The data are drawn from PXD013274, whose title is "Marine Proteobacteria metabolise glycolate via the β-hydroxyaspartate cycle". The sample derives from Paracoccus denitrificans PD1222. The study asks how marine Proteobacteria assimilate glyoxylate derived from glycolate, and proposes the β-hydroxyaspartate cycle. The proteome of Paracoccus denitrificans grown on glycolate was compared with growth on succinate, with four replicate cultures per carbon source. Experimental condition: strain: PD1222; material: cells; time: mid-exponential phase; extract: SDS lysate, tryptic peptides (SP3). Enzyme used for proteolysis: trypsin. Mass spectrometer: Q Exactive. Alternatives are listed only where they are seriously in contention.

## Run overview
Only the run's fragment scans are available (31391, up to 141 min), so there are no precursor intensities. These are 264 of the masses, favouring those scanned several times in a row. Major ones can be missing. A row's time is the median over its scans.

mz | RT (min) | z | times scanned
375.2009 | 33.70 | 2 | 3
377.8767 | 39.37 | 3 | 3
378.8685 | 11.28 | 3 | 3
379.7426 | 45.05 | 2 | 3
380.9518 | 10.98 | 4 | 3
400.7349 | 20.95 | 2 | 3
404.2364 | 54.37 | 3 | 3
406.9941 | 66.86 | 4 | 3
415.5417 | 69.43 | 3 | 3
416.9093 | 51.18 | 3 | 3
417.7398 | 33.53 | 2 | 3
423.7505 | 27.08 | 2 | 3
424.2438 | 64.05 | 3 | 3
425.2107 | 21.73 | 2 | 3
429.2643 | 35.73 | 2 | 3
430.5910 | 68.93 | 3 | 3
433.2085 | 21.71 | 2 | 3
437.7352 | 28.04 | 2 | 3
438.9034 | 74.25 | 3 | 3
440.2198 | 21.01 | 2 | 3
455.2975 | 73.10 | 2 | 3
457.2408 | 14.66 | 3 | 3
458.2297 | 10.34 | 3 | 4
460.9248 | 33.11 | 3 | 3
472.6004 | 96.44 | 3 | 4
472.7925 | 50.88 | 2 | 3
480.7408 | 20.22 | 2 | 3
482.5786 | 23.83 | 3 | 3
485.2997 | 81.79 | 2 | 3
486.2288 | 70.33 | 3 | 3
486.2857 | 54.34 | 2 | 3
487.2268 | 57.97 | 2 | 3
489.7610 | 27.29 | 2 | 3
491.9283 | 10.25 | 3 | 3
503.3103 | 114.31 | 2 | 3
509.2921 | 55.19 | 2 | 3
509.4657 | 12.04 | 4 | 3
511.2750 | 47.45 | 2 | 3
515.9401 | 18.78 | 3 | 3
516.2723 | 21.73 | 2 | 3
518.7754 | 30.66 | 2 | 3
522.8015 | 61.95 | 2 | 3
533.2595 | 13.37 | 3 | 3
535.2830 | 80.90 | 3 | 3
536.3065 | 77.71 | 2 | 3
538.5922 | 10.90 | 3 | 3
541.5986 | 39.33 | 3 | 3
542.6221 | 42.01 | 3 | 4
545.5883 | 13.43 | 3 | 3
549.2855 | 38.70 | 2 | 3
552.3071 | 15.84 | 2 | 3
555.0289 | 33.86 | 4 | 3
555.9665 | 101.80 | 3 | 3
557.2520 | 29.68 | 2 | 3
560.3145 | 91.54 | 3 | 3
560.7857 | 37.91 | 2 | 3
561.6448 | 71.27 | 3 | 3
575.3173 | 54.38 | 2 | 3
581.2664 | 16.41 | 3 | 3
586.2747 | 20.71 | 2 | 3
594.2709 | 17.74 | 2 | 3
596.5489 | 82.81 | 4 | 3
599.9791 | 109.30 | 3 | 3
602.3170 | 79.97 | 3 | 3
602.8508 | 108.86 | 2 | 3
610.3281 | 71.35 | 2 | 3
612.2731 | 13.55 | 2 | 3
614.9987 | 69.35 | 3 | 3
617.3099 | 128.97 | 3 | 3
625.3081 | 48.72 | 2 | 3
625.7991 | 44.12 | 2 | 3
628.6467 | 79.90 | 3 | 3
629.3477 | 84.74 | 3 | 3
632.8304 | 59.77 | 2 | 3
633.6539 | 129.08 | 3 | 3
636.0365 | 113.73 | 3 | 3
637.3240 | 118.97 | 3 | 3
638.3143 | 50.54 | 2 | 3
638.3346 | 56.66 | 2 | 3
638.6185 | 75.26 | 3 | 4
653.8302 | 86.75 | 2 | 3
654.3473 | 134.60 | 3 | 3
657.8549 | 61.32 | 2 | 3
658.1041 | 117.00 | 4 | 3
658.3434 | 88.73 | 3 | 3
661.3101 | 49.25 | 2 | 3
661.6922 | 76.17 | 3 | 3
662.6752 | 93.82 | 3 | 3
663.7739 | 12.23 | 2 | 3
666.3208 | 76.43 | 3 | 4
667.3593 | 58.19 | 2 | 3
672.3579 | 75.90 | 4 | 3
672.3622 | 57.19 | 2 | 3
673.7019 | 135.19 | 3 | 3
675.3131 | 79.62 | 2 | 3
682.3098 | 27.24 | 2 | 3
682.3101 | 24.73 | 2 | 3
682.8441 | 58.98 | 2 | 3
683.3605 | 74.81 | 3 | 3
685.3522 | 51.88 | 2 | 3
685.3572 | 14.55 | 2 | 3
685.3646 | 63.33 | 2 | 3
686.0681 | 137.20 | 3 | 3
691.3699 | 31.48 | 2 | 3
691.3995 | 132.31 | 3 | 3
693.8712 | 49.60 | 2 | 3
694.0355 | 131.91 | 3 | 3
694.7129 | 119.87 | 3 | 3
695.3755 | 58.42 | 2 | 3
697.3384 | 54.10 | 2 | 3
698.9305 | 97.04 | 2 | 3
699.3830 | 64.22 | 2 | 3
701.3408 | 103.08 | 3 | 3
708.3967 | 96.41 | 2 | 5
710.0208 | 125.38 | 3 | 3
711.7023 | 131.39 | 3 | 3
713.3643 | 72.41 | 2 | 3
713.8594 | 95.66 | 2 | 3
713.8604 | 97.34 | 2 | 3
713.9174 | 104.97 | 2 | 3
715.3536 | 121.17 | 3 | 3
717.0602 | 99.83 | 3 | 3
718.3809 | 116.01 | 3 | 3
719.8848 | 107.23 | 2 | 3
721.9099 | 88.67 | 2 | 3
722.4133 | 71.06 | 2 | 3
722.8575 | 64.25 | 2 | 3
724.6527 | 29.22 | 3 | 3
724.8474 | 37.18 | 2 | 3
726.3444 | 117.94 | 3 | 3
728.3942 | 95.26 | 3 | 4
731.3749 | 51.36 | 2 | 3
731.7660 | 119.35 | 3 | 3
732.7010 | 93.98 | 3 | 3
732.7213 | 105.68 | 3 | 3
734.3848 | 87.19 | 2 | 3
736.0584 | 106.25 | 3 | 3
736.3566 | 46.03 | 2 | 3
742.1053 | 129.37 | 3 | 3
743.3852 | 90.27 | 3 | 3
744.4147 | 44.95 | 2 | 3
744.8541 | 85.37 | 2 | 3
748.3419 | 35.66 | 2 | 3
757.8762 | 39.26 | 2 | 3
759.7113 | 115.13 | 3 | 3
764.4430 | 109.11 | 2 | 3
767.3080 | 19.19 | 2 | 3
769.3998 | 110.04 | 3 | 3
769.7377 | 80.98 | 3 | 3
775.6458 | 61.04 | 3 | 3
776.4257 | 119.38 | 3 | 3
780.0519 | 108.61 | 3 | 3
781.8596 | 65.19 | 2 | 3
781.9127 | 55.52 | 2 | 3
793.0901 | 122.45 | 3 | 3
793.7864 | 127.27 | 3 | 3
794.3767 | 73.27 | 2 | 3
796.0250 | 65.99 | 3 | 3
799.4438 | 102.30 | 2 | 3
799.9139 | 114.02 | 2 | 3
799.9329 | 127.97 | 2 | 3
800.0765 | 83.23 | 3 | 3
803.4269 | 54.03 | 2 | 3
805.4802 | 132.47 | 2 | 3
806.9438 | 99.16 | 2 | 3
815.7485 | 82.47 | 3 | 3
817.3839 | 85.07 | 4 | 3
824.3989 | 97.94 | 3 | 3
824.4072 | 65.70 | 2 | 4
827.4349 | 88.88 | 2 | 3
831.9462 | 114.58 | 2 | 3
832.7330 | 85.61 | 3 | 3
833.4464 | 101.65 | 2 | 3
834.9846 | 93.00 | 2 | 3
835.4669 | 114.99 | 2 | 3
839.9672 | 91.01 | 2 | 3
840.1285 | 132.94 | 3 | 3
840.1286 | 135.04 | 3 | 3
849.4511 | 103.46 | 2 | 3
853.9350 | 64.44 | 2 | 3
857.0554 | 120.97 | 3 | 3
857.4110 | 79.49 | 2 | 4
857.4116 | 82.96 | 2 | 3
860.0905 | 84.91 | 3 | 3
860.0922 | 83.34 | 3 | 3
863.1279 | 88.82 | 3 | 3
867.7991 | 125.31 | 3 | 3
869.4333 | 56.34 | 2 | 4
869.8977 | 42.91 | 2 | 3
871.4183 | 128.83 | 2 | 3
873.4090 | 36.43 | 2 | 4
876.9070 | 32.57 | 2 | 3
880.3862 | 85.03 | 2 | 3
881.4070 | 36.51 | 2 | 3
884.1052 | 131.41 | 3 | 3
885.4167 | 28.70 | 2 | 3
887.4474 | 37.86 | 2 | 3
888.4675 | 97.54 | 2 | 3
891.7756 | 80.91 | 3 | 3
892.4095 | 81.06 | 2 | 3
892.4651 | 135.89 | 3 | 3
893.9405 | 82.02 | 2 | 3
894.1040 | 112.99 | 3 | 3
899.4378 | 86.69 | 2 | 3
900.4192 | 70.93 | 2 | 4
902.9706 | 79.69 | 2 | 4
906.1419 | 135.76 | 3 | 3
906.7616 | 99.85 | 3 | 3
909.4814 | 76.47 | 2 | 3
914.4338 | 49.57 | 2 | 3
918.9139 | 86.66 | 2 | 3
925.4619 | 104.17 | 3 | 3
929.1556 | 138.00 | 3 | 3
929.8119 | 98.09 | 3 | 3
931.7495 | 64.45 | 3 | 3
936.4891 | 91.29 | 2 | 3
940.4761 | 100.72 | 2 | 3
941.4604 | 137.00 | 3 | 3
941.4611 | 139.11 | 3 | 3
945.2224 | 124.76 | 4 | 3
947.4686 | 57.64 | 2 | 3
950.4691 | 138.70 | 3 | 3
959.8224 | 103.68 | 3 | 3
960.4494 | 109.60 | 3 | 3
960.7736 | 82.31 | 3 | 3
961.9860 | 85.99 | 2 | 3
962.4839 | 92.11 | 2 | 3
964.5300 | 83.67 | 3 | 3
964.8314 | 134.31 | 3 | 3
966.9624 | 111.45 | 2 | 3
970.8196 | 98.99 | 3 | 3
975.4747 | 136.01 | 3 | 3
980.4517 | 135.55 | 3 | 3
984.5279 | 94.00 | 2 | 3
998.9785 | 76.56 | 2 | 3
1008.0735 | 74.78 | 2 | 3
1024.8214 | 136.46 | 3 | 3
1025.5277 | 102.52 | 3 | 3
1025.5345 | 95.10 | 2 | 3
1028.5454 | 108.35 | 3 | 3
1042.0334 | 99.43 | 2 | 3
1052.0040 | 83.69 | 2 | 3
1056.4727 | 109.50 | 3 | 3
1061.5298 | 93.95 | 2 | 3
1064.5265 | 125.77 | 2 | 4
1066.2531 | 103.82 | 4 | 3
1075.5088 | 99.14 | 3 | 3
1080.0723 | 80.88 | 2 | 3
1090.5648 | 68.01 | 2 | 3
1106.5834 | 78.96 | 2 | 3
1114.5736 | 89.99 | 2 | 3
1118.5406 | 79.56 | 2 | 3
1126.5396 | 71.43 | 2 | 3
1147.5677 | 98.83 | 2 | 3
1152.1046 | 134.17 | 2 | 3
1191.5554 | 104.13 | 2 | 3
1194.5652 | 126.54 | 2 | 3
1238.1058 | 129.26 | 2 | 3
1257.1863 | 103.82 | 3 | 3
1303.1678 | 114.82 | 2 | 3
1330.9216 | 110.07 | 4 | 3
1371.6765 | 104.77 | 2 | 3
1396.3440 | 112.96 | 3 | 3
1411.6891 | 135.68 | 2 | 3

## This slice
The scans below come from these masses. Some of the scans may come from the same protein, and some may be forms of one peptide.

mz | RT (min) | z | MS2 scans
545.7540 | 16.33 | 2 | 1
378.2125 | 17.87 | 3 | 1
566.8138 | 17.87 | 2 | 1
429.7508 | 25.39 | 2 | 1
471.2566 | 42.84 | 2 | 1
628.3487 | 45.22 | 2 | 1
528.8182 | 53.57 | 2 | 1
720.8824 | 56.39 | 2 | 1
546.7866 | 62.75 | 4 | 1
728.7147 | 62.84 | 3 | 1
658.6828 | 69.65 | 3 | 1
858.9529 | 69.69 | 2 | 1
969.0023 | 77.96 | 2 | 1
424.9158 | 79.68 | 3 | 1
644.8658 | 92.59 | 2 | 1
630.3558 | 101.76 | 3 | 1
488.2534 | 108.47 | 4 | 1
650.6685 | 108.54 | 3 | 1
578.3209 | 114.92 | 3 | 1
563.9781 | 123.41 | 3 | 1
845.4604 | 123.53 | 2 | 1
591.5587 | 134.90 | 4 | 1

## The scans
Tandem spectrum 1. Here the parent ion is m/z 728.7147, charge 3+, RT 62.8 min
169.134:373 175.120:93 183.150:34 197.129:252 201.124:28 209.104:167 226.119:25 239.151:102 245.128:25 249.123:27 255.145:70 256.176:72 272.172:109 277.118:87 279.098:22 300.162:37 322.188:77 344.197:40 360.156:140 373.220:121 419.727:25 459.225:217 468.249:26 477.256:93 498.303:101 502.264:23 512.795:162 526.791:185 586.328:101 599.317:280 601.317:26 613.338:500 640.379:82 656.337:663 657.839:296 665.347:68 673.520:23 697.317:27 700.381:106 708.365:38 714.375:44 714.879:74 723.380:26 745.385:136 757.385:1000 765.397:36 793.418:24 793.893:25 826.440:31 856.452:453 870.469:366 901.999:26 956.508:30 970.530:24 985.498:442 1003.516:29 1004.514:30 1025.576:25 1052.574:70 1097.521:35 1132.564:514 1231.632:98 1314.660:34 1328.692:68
First choice: VRIEDDKPVFDITGPETPR 99%
From: ATP-dependent Clp protease, ATP-binding subunit clpA (Pden_3812, A1B8N4)
Fragment annotation:
y1 175.12
y2 272.17
y3 373.22
y4 502.26
y5 599.32
y5(2+) 300.16
y6 656.34
y7 757.39
y8 870.47
y9 985.50
y10 1132.56
y11 1231.63
y12 1328.69
b2 256.18
b4 498.30
b5 613.34
b7 856.45
b8(2+) 477.26
b9 1052.57
b9(2+) 526.79
b11 1314.66
b11(2+) 657.84
b12(2+) 714.38
b14(2+) 793.42
y2-17 255.15
b2-17 239.15
b7-18(2+) 419.73
b8-18(2+) 468.25
PV-28 internal 169.13
PV internal 197.13
PVF internal 344.20
PVFD internal 459.23
b12(2+)+i 714.88

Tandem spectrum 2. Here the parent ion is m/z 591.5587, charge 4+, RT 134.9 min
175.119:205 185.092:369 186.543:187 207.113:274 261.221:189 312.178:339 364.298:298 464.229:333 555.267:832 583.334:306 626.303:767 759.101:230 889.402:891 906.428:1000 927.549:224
First choice: PSFSTSLEQAIHAALALANEHR 60%
From: ATP-dependent Clp protease, ATP-binding subunit clpA (Pden_3812, A1B8N4), if the peptide is right
Fragment annotation:
y1 175.12
y2 312.18
y4 555.27
y5 626.30
b2 185.09

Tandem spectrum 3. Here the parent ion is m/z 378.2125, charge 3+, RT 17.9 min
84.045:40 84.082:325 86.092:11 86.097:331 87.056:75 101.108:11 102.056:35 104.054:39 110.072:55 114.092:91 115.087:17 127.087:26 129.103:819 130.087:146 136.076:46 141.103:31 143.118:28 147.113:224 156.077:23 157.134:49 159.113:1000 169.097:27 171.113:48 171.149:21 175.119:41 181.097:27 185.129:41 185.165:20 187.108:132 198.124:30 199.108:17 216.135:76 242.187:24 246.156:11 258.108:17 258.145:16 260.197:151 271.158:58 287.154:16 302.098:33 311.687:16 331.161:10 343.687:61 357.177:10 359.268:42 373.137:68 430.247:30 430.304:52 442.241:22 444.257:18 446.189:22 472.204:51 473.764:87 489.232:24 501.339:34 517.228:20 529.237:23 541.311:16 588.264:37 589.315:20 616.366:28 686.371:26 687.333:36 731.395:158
First choice: SVSKDDAAVLK 99%
From: ATP-dependent Clp protease, ATP-binding subunit clpA (Pden_3812, A1B8N4)
Fragment annotation:
y1 147.11
y2 260.20
y3 359.27
y4 430.30
y5 501.34
y6 616.37
y7 731.40
y8(2+) 430.25
y9(2+) 473.76
b2 187.11
y1-18 129.10
y1-17 130.09
y2-18 242.19
b2-18 169.10
a2 159.11
AV-28 internal 143.12
AV internal 171.11
SK-18 internal 198.12
SK internal 216.14
DAA internal 258.11
DDA internal 302.10
SKD internal 331.16
DAAV internal 357.18
DDAA internal 373.14
SKDD internal 446.19
imm. K-17 84.08
imm. L/I 86.10
imm. K 101.11

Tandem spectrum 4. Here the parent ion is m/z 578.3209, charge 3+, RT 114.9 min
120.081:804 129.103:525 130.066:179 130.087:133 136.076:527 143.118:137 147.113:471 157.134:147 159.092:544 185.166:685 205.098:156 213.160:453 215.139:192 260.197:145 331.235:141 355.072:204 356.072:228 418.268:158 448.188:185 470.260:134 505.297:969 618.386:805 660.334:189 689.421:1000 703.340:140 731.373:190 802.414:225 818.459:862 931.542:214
First choice: LVFGQDAAIEALSSAIK 99%
From: ATP-dependent Clp protease, ATP-binding subunit clpA (Pden_3812, A1B8N4)
Fragment annotation:
y1 147.11
y2 260.20
y3 331.24
y4 418.27
y5 505.30
y6 618.39
y7 689.42
y8 818.46
y9 931.54
b2 213.16
b6 660.33
b7 731.37
b8 802.41
y1-18 129.10
y1-17 130.09
a2 185.17
FG internal 205.10
imm. F 120.08

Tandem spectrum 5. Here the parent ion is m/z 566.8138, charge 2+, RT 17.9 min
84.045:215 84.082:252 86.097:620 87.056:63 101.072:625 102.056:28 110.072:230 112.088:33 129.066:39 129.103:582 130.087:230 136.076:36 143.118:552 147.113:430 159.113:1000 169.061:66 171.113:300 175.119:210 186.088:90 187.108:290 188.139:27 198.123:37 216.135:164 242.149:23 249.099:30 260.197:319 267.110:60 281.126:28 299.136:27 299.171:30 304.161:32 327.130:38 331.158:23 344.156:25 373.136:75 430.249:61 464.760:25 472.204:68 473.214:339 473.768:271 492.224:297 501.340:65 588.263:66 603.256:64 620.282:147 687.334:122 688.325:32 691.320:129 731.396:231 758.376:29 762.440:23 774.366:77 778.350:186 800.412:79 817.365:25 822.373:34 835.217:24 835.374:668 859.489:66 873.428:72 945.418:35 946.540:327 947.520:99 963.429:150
The same neutral mass as scan 3, at another charge and at about the same time. Shared peaks include scan 3's b2, y1, y2, y5, y7, y8(2+) and y9(2+).
First choice: SVSKDDAAVLK 99%
From: ATP-dependent Clp protease, ATP-binding subunit clpA (Pden_3812, A1B8N4)
Fragment annotation:
y1 147.11
y2 260.20
y5 501.34
y7 731.40
y8 859.49
y8(2+) 430.25
y9(2+) 473.77
b2 187.11
b8 774.37
b9 873.43
y1-18 129.10
y1-17 130.09
y9-18(2+) 464.76
a2 159.11
AAV internal 242.15
DDAA internal 373.14
imm. K-17 84.08
imm. L/I 86.10
Likely co-fragmented peptide: GLQGSAQGMER/2 at m/z 567.27, with b2 171.11, y1 175.12, b3 299.17, y2 304.16, y4 492.22, y5 620.28, y6 691.32, y7 778.35, y8 835.37, y9 963.43

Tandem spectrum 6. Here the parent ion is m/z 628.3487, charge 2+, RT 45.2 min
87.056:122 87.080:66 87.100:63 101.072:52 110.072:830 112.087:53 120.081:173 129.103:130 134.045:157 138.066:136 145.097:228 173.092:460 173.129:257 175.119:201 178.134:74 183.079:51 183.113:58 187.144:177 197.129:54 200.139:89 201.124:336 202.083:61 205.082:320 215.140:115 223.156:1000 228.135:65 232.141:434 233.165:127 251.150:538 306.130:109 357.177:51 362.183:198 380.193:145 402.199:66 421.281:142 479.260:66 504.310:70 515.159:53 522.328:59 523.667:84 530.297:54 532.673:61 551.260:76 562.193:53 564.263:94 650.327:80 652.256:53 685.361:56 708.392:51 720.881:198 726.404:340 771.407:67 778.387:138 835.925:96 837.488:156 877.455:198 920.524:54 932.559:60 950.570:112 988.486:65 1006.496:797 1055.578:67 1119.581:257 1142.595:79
First choice: ISNSKPPLLTAD 99%
From: ATP-dependent Clp protease, ATP-binding subunit clpA (Pden_3812, A1B8N4)
Fragment annotation:
y1 134.05
y2 205.08
y3 306.13
y7 726.40
y10 1055.58
b2 201.12
b4 402.20
b5 530.30
b8 837.49
b9 950.57
y7-18 708.39
b2-18 183.11
b9-18 932.56
a2 173.13
PPLL internal 421.28
PPLLT internal 522.33
imm. N 87.06
Likely co-fragmented peptide: HIEVQVFGDGR/2 at m/z 628.82, with y1 175.12, y2 232.14, b2 251.15, b3 380.19, b4 479.26, y5 551.26, y6 650.33, y7 778.39, y8 877.46, y9 1006.50, y10 1119.58

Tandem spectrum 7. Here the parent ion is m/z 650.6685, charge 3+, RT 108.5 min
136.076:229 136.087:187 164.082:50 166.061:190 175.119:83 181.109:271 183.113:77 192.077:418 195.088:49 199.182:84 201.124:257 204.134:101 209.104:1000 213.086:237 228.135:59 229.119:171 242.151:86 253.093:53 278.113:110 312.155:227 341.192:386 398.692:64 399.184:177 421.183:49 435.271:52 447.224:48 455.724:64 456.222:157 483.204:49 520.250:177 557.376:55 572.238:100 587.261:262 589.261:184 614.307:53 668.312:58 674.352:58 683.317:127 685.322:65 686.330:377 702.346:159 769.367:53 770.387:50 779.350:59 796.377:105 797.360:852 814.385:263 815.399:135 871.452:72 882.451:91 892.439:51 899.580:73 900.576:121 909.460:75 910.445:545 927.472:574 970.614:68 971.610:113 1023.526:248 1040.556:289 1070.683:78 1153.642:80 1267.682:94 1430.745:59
First choice: AHPDVYNILLQVMDHGK 99%
From: ATP-dependent Clp protease, ATP-binding subunit clpA (Pden_3812, A1B8N4)
Fragment annotation:
y2 204.13
y3 341.19
y4 456.22
y5 587.26
y6 686.33
y7 814.39
y8 927.47
y9 1040.56
y10 1153.64
y11 1267.68
y12 1430.75
y15(2+) 871.45
b2 209.10
b4 421.18
b5 520.25
b6 683.32
b7 797.36
b7(2+) 399.18
b8 910.45
b8(2+) 455.72
b9 1023.53
y6-18 668.31
y7-18 796.38
y7-18(2+) 398.69
y8-18 909.46
b7-18 779.35
b8-18 892.44
a2 181.11
a7 769.37
a8 882.45
HG internal 195.09
PD internal 213.09
NI internal 228.14
LQ internal 242.15
DH internal 253.09
YN internal 278.11
PDV internal 312.16
VMDH internal 483.20
PDVYN internal 589.26
PDVYNI internal 702.35
imm. Y 136.08

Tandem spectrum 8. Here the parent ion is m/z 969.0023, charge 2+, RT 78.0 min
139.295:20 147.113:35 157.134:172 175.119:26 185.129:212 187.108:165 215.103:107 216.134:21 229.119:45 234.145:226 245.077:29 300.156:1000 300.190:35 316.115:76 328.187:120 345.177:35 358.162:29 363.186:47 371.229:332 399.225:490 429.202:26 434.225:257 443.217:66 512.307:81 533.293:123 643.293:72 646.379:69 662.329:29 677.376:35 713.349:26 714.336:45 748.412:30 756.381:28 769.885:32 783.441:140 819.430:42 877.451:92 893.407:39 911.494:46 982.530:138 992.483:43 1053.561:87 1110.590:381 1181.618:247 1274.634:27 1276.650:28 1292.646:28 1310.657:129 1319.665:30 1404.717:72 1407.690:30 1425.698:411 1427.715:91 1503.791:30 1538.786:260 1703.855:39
First choice: AIDVIDEAGAAQHLVAESK 99%
From: ATP-dependent Clp protease, ATP-binding subunit clpA (Pden_3812, A1B8N4)
Fragment annotation:
y1 147.11
y2 234.15
y3 363.19
y4 434.23
y5 533.29
y6 646.38
y7 783.44
y8 911.49
y9 982.53
y10 1053.56
y11 1110.59
y12 1181.62
y13 1310.66
y14 1425.70
y14(2+) 713.35
y15 1538.79
y15(2+) 769.89
y16(2+) 819.43
b2 185.13
b3 300.16
b4 399.23
b5 512.31
b7 756.38
b14 1404.72
b15 1503.79
b17 1703.86
y2-18 216.13
y3-18 345.18
y13-18 1292.65
y14-18 1407.69
a2 157.13
a4 371.23
DV-28 internal 187.11
DV internal 215.10
ID internal 229.12
DE internal 245.08
DEA internal 316.12
IDV internal 328.19
IDE internal 358.16
IDEA internal 429.20
DVID internal 443.22

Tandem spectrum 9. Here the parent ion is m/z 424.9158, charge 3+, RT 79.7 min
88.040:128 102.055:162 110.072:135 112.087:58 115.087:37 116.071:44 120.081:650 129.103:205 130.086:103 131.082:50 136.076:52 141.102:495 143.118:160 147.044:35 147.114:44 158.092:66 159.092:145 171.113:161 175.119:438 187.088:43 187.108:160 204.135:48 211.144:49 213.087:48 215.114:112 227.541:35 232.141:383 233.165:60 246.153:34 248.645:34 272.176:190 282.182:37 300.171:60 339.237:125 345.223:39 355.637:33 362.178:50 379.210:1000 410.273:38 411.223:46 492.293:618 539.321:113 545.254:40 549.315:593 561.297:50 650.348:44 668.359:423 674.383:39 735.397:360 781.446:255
First choice: KPLAEELLFGR 99%
From: ATP-dependent Clp protease, ATP-binding subunit clpA (Pden_3812, A1B8N4)
Fragment annotation:
y1 175.12
y2 232.14
y3 379.21
y4 492.29
b3 339.24
b4 410.27
b5 539.32
b6 668.36
b7 781.45
y1-17 158.09
y2-17 215.11
y3-17 362.18
b6-18 650.35
PL internal 211.14
PLA internal 282.18
PLAE internal 411.22
imm. E 102.06
imm. R-17 112.09
imm. F 120.08

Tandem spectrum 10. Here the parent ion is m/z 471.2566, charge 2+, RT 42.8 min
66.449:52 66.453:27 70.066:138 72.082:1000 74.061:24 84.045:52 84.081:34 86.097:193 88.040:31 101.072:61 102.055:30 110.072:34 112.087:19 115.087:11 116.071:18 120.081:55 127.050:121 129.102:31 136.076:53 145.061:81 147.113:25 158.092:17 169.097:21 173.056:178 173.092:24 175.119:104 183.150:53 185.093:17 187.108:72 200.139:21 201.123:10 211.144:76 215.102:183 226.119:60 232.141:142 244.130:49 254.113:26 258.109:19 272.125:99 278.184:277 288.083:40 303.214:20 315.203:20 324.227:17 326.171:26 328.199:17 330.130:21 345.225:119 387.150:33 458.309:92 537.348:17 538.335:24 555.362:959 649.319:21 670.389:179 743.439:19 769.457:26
First choice: GDVDPLIGR 99%
From: ATP-dependent Clp protease, ATP-binding subunit clpA (Pden_3812, A1B8N4)
Fragment annotation:
y1 175.12
y2 232.14
y3 345.23
y4 458.31
y5 555.36
y5(2+) 278.18
y6 670.39
y7 769.46
b2 173.06
b3 272.13
b4 387.15
y1-17 158.09
y3-17 328.20
y5-17 538.34
b3-18 254.11
a2 145.06
a3 244.13
PL-28 internal 183.15
DV-28 internal 187.11
PL internal 211.14
DV internal 215.10
PLI internal 324.23
DPL internal 326.17
DVD internal 330.13
imm. P 70.07
imm. V 72.08
imm. L/I 86.10
imm. D 88.04
imm. R-17 112.09

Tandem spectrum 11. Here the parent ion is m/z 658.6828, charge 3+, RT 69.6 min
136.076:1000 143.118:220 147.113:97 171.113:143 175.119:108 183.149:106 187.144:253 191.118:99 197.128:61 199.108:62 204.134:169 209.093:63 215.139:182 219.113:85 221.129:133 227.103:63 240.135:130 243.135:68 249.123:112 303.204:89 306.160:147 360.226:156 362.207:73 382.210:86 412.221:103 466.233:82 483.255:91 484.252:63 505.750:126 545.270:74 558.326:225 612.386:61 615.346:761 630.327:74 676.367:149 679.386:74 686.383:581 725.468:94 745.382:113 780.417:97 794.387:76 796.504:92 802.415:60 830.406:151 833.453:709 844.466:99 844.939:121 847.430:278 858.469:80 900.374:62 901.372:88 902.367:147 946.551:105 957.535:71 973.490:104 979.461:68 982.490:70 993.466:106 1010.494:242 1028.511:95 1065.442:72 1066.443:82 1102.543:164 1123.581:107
First choice: EPEKPIGNYLFAGPTGVGK 99%
From: ATP-dependent Clp protease, ATP-binding subunit clpA (Pden_3812, A1B8N4)
Fragment annotation:
y1 147.11
y2 204.13
y3 303.20
y4 360.23
y6 558.33
y7 615.35
y8 686.38
y9 833.45
b2 227.10
b9 1028.51
b2-18 209.09
b4-18 466.23
b6-18 676.37
b8-18 847.43
b9-18 1010.49
b9-18(2+) 505.75
b10-18 1123.58
a2 199.11
IG-28 internal 143.12
IG internal 171.11
FA-28 internal 191.12
FA internal 219.11
PIGN internal 382.21
PTGVG internal 412.22
PIGNY internal 545.27
imm. Y 136.08

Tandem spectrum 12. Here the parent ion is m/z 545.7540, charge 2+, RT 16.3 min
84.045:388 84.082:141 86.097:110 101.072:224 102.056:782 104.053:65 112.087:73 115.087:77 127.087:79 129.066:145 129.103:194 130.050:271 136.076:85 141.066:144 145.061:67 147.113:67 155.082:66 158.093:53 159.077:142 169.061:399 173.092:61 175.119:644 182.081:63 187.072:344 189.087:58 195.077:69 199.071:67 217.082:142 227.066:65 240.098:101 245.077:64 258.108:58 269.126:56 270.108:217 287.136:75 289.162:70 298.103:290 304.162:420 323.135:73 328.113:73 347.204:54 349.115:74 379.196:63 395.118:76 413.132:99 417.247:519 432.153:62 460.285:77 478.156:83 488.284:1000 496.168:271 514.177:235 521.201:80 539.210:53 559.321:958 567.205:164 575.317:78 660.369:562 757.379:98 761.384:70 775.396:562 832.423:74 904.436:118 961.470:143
First choice: EGEDTAAIER 99%
From: ATP-dependent Clp protease, ATP-binding subunit clpA (Pden_3812, A1B8N4)
Fragment annotation:
y1 175.12
y2 304.16
y3 417.25
y4 488.28
y5 559.32
y6 660.37
y7 775.40
y8 904.44
b2 187.07
y1-17 158.09
y2-17 287.14
y7-18 757.38
y7-18(2+) 379.20
b2-18 169.06
b3-18 298.10
b4-18 413.13
b5-18 514.18
a1 102.06
a2 159.08
TA-18 internal 155.08
TA internal 173.09
DT-28 internal 189.09
DT-18 internal 199.07
DT internal 217.08
ED-18 internal 227.07
ED internal 245.08
imm. E-18 84.05
imm. L/I 86.10
imm. R-17 112.09

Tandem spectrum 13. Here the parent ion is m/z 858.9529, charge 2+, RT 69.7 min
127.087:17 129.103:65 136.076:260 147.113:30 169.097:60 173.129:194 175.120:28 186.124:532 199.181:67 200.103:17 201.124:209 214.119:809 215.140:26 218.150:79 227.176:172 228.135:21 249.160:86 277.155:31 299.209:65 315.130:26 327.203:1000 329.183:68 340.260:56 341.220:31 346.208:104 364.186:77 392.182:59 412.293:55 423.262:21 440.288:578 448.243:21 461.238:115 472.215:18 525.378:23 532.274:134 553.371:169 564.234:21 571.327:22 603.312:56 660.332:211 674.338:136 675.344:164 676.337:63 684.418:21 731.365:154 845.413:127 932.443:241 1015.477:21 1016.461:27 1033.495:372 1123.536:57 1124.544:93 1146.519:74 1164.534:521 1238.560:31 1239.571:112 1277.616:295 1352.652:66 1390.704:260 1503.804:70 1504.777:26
First choice: NVILIMTSNAGAADQAK 99%
From: ATP-dependent Clp protease, ATP-binding subunit clpA (Pden_3812, A1B8N4)
Fragment annotation:
y1 147.11
y2 218.15
y3 346.21
y4 461.24
y5 532.27
y6 603.31
y7 660.33
y8 731.37
y9 845.41
y10 932.44
y11 1033.50
y12 1164.53
y13 1277.62
y14 1390.70
b2 214.12
b3 327.20
b4 440.29
b5 553.37
b6 684.42
y1-18 129.10
y2-17 201.12
y3-17 329.18
y11-18 1015.48
y11-17 1016.46
y12-18 1146.52
b4-17 423.26
a2 186.12
a3 299.21
a4 412.29
a5 525.38
IL-28 internal 199.18
QA internal 200.10
IL internal 227.18
ADQ internal 315.13
ILI internal 340.26

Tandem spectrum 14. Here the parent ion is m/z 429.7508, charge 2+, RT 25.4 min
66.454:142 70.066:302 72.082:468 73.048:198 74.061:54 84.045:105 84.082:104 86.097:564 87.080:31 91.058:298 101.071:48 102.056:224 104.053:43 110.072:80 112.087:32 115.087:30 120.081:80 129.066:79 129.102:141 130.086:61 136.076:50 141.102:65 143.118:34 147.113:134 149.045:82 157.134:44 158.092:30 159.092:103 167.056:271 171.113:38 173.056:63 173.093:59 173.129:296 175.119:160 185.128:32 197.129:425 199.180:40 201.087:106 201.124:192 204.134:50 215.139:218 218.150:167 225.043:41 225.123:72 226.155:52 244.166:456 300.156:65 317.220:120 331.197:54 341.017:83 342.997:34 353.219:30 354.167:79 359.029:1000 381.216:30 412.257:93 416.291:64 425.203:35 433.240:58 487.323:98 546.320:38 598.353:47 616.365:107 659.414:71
First choice: EIEAVVAK 99%
From: ATP-dependent Clp protease, ATP-binding subunit clpA (Pden_3812, A1B8N4)
Fragment annotation:
y1 147.11
y2 218.15
y3 317.22
y4 416.29
y5 487.32
y5(2+) 244.17
y6 616.37
y1-18 129.10
y1-17 130.09
y2-17 201.12
y6-18 598.35
b2-18 225.12
b3-18 354.17
b4-18 425.20
a1 102.06
a2 215.14
EAV internal 300.16
imm. V 72.08
imm. E-18 84.05
imm. K-17 84.08
imm. L/I 86.10

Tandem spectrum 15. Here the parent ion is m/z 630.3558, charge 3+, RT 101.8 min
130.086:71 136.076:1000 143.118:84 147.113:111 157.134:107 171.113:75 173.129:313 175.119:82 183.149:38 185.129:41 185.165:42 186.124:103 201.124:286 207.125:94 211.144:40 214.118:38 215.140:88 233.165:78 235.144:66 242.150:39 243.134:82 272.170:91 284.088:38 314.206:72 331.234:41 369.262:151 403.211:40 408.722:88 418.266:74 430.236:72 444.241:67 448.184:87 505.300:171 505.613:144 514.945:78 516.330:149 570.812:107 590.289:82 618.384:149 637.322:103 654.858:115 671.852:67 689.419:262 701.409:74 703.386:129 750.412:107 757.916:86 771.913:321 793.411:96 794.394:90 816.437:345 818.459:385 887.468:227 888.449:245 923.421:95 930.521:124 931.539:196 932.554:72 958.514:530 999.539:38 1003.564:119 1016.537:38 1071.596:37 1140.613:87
Compared with scan 4, this peptide measures about 156.10 Da heavier. The peaks in common include scan 4's y1, y3, y4, y5, y6, y7, y8 and y9. Shifted by that mass: that scan's b2 to 369.26 (b3 here), b6 to 816.44 (b7 here), b7 to 887.47 (b8 here), b8 to 958.51 (b9 here).
First choice: RLVFGQDAAIEALSSAIK 99%
From: ATP-dependent Clp protease, ATP-binding subunit clpA (Pden_3812, A1B8N4)
Fragment annotation:
y1 147.11
y3 331.23
y4 418.27
y5 505.30
y6 618.38
y7 689.42
y8 818.46
y9 931.54
b3 369.26
b4 516.33
b6 701.41
b7 816.44
b7(2+) 408.72
b8 887.47
b8(2+) 444.24
b9 958.51
b10 1071.60
y1-17 130.09
y3-17 314.21
y4-17(2+) 201.12
a9 930.52
AI-28 internal 157.13
AI internal 185.13
IE-28 internal 215.14
IE internal 243.13
FGQD internal 448.18

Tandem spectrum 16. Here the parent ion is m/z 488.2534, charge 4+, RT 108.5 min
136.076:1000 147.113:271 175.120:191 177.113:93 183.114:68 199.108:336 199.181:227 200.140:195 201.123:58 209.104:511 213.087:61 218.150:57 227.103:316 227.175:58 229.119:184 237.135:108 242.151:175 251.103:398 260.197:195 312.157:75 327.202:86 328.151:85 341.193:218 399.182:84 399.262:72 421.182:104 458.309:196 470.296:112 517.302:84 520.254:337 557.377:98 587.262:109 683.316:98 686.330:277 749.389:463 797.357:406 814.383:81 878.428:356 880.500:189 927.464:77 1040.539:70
The same neutral mass as scan 7, at another charge and at about the same time. Shared peaks include that scan's b7, b7(2+), y3, y5, y6, y7, y8 and y9.
First choice: AHPDVYNILLQVMDHGK 99%
From: ATP-dependent Clp protease, ATP-binding subunit clpA (Pden_3812, A1B8N4)
Fragment annotation:
y1 147.11
y3 341.19
y5 587.26
y6 686.33
y7 814.38
y8 927.46
y9 1040.54
b2 209.10
b4 421.18
b5 520.25
b6 683.32
b7 797.36
b7(2+) 399.18
IL-28 internal 199.18
PD internal 213.09
IL internal 227.18
LQ internal 242.15
PDV internal 312.16
imm. Y 136.08

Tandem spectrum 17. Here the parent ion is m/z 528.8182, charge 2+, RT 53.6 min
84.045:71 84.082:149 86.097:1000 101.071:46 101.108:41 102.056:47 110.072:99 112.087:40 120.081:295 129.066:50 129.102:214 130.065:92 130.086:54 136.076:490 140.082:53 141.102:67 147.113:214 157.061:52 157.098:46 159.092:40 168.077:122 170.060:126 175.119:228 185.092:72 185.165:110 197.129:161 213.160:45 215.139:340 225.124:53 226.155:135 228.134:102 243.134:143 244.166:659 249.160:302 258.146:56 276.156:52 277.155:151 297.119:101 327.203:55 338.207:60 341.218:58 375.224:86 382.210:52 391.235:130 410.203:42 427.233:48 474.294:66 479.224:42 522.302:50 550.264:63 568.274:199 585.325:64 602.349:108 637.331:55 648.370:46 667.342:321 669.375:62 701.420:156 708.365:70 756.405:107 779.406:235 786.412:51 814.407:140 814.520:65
First choice: EIIVQVVEK 99%
From: ATP-dependent Clp protease, ATP-binding subunit clpA (Pden_3812, A1B8N4)
Fragment annotation:
y1 147.11
y2 276.16
y3 375.22
y4 474.29
y5 602.35
y6 701.42
b2 243.13
y1-18 129.10
y1-17 130.09
y2-18 258.15
y5-17 585.33
b2-18 225.12
b3-18 338.21
a1 102.06
a2 215.14
VQV internal 327.20
IVQ internal 341.22
imm. E-18 84.05
imm. K-17 84.08
imm. L/I 86.10
imm. Q 101.07
imm. K 101.11

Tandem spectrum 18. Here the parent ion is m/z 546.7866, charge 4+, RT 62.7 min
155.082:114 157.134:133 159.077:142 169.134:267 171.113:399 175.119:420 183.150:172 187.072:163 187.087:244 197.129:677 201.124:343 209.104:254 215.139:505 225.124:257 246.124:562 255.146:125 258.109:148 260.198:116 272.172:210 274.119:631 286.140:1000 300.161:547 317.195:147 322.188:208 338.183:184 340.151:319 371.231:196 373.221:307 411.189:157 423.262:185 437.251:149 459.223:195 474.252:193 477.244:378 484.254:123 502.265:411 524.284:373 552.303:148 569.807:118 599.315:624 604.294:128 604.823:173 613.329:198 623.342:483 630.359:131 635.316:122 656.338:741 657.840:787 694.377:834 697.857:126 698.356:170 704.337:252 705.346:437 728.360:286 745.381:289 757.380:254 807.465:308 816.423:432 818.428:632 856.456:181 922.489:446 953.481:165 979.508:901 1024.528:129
The same neutral mass as scan 1, in a different charge state and at about the same time. Shared peaks include scan 1's y1, y2, y3, y4, y5, y5(2+), y6 and y7.
First choice: VRIEDDKPVFDITGPETPR 99%
From: ATP-dependent Clp protease, ATP-binding subunit clpA (Pden_3812, A1B8N4)
Fragment annotation:
y1 175.12
y2 272.17
y3 373.22
y4 502.27
y5 599.32
y5(2+) 300.16
y6 656.34
y7 757.38
b5 613.33
b6 728.36
b7 856.46
b11(2+) 657.84
y2-17 255.15
y4-18 484.25
PVFD internal 459.22
Likely co-fragmented peptide: ELDAAIAHADAEIAAR/3 at m/z 546.28, with y3 317.20, y6 630.36, y7 745.38, y8 816.42, y9 953.48

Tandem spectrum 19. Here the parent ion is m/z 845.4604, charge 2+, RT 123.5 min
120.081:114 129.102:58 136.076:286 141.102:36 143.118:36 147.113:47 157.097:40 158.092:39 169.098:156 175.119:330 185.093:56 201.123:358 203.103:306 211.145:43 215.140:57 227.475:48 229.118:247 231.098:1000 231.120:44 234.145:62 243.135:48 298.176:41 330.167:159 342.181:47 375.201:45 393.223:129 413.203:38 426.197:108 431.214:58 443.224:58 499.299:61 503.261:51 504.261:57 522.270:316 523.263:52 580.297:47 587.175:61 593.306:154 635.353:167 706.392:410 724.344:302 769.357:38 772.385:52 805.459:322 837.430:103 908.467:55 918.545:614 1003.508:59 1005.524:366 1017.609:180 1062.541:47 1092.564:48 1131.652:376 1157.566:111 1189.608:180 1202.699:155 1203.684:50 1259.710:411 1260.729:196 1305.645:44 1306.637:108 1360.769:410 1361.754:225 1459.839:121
First choice: TEVTGANVLVAIFAER 99%
From: ATP-dependent Clp protease, ATP-binding subunit clpA (Pden_3812, A1B8N4)
Fragment annotation:
y1 175.12
y3 375.20
y4 522.27
y5 635.35
y6 706.39
y7 805.46
y8 918.55
y9 1017.61
y10 1131.65
y11 1202.70
y12 1259.71
y13 1360.77
y14 1459.84
b2 231.10
b3 330.17
b4 431.21
b8 772.39
y1-17 158.09
y4-18 504.26
b4-18 413.20
a2 203.10
VT internal 201.12
EV internal 229.12
GANV internal 342.18
imm. F 120.08

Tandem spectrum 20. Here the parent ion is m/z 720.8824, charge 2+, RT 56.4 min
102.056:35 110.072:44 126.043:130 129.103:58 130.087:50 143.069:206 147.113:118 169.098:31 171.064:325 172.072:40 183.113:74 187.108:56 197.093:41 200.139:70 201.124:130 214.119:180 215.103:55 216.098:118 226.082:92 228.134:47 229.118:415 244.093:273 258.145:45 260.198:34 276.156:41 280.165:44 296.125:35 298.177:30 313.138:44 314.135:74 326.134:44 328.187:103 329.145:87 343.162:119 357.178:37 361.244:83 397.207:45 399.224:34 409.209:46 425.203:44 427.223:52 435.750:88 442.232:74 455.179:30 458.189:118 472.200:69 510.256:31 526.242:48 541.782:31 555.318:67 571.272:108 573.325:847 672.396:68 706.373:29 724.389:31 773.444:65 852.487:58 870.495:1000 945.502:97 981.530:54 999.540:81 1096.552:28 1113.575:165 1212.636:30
First choice: IDVNEPTVPDTIK 99%
From: ATP-dependent Clp protease, ATP-binding subunit clpA (Pden_3812, A1B8N4)
Fragment annotation:
y1 147.11
y2 260.20
y3 361.24
y5 573.33
y6 672.40
y7 773.44
y8 870.50
y8(2+) 435.75
y9 999.54
y10 1113.58
y11 1212.64
b2 229.12
b3 328.19
b4 442.23
b5 571.27
y1-18 129.10
y1-17 130.09
y5-18 555.32
y8-18 852.49
y9-18 981.53
y10-17 1096.55
b4-17 425.20
a2 201.12
DV-28 internal 187.11
VN internal 214.12
DV internal 215.10
NE-28 internal 216.10
NE-18 internal 226.08
NE internal 244.09
PTV-18 internal 280.17
PDT-18 internal 296.13
PTV internal 298.18
PDT internal 314.14
DVN internal 329.15
VNE internal 343.16
DVNE internal 458.19
PTVPD internal 510.26
imm. E 102.06

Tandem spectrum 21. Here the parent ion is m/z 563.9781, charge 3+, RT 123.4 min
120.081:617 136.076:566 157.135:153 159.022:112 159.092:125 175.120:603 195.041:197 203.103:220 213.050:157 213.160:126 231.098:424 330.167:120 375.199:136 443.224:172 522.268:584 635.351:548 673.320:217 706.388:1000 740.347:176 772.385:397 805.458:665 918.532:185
The same neutral mass as scan 19, at another charge and at about the same time. The peaks in common include scan 19's b3, b8, y1, y3, y4, y5, y6 and y7.
First choice: TEVTGANVLVAIFAER 99%
From: ATP-dependent Clp protease, ATP-binding subunit clpA (Pden_3812, A1B8N4)
Fragment annotation:
y1 175.12
y3 375.20
y4 522.27
y5 635.35
y6 706.39
y7 805.46
b2 231.10
b3 330.17
b7 673.32
b8 772.39
a2 203.10
VL internal 213.16
imm. F 120.08

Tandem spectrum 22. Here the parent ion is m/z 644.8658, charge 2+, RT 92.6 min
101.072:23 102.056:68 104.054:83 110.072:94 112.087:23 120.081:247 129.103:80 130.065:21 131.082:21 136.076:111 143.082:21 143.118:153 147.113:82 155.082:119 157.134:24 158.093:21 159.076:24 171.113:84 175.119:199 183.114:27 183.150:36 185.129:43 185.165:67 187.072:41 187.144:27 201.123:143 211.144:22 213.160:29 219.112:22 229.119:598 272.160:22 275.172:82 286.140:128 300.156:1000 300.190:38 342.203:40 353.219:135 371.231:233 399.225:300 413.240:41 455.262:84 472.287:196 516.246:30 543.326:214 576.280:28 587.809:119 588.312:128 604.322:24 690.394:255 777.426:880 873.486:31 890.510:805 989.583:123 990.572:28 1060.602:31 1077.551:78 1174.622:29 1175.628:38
First choice: LDAVISFAPLSR 99%
From: ATP-dependent Clp protease, ATP-binding subunit clpA (Pden_3812, A1B8N4)
Fragment annotation:
y1 175.12
y4 472.29
y5 543.33
y6 690.39
y7 777.43
y8 890.51
y9 989.58
b2 229.12
b3 300.16
b4 399.23
y1-17 158.09
y4-17 455.26
y8-17 873.49
a2 201.12
a3 272.16
a4 371.23
AV-28 internal 143.12
DA-28 internal 159.08
AV internal 171.11
PL-28 internal 183.15
VI-28 internal 185.17
DA internal 187.07
PL internal 211.14
VI internal 213.16
FA internal 219.11
DAV internal 286.14
VIS internal 300.19
imm. R-17 112.09
imm. F 120.08

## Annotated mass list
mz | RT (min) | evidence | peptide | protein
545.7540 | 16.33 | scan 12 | EGEDTAAIER | ATP-dependent Clp protease, ATP-binding subunit clpA (A1B8N4)
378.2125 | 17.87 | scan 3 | SVSKDDAAVLK | ATP-dependent Clp protease, ATP-binding subunit clpA (A1B8N4)
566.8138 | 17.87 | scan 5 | SVSKDDAAVLK | ATP-dependent Clp protease, ATP-binding subunit clpA (A1B8N4)
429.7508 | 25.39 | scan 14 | EIEAVVAK | ATP-dependent Clp protease, ATP-binding subunit clpA (A1B8N4)
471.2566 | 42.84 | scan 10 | GDVDPLIGR | ATP-dependent Clp protease, ATP-binding subunit clpA (A1B8N4)
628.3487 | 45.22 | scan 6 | ISNSKPPLLTAD | ATP-dependent Clp protease, ATP-binding subunit clpA (A1B8N4)
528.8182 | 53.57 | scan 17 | EIIVQVVEK | ATP-dependent Clp protease, ATP-binding subunit clpA (A1B8N4)
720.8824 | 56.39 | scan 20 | IDVNEPTVPDTIK | ATP-dependent Clp protease, ATP-binding subunit clpA (A1B8N4)
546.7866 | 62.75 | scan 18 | VRIEDDKPVFDITGPETPR | ATP-dependent Clp protease, ATP-binding subunit clpA (A1B8N4)
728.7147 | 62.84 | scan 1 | VRIEDDKPVFDITGPETPR | ATP-dependent Clp protease, ATP-binding subunit clpA (A1B8N4)
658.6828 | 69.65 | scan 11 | EPEKPIGNYLFAGPTGVGK | ATP-dependent Clp protease, ATP-binding subunit clpA (A1B8N4)
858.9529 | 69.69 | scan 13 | NVILIMTSNAGAADQAK | ATP-dependent Clp protease, ATP-binding subunit clpA (A1B8N4)
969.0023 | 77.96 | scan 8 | AIDVIDEAGAAQHLVAESK | ATP-dependent Clp protease, ATP-binding subunit clpA (A1B8N4)
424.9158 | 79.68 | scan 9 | KPLAEELLFGR | ATP-dependent Clp protease, ATP-binding subunit clpA (A1B8N4)
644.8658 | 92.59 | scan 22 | LDAVISFAPLSR | ATP-dependent Clp protease, ATP-binding subunit clpA (A1B8N4)
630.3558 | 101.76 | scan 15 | RLVFGQDAAIEALSSAIK | ATP-dependent Clp protease, ATP-binding subunit clpA (A1B8N4)
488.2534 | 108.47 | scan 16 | AHPDVYNILLQVMDHGK | ATP-dependent Clp protease, ATP-binding subunit clpA (A1B8N4)
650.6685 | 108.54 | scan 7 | AHPDVYNILLQVMDHGK | ATP-dependent Clp protease, ATP-binding subunit clpA (A1B8N4)
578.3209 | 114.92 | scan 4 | LVFGQDAAIEALSSAIK | ATP-dependent Clp protease, ATP-binding subunit clpA (A1B8N4)
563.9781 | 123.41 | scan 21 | TEVTGANVLVAIFAER | ATP-dependent Clp protease, ATP-binding subunit clpA (A1B8N4)
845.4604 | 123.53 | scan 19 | TEVTGANVLVAIFAER | ATP-dependent Clp protease, ATP-binding subunit clpA (A1B8N4)
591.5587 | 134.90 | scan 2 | PSFSTSLEQAIHAALALANEHR (uncertain) | ATP-dependent Clp protease, ATP-binding subunit clpA (A1B8N4), if the peptide is right

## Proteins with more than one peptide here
- Scans 1, 3, 4, 5, 6, 7, 8, 9, 10, 11, 12, 13, 14, 15, 16, 17, 18, 19, 20, 21 and 22: 17 peptides of ATP-dependent Clp protease, ATP-binding subunit clpA (Pden_3812, A1B8N4). These scans cover residues 103-118, 192-200, 353-365, 407-425, 434-441, 449-459, 467-484, 492-510, 578-594, 607-623, 634-643, 653-673, 723-733 and 742-772 of its 772 residues. Scan 2 may belong here too.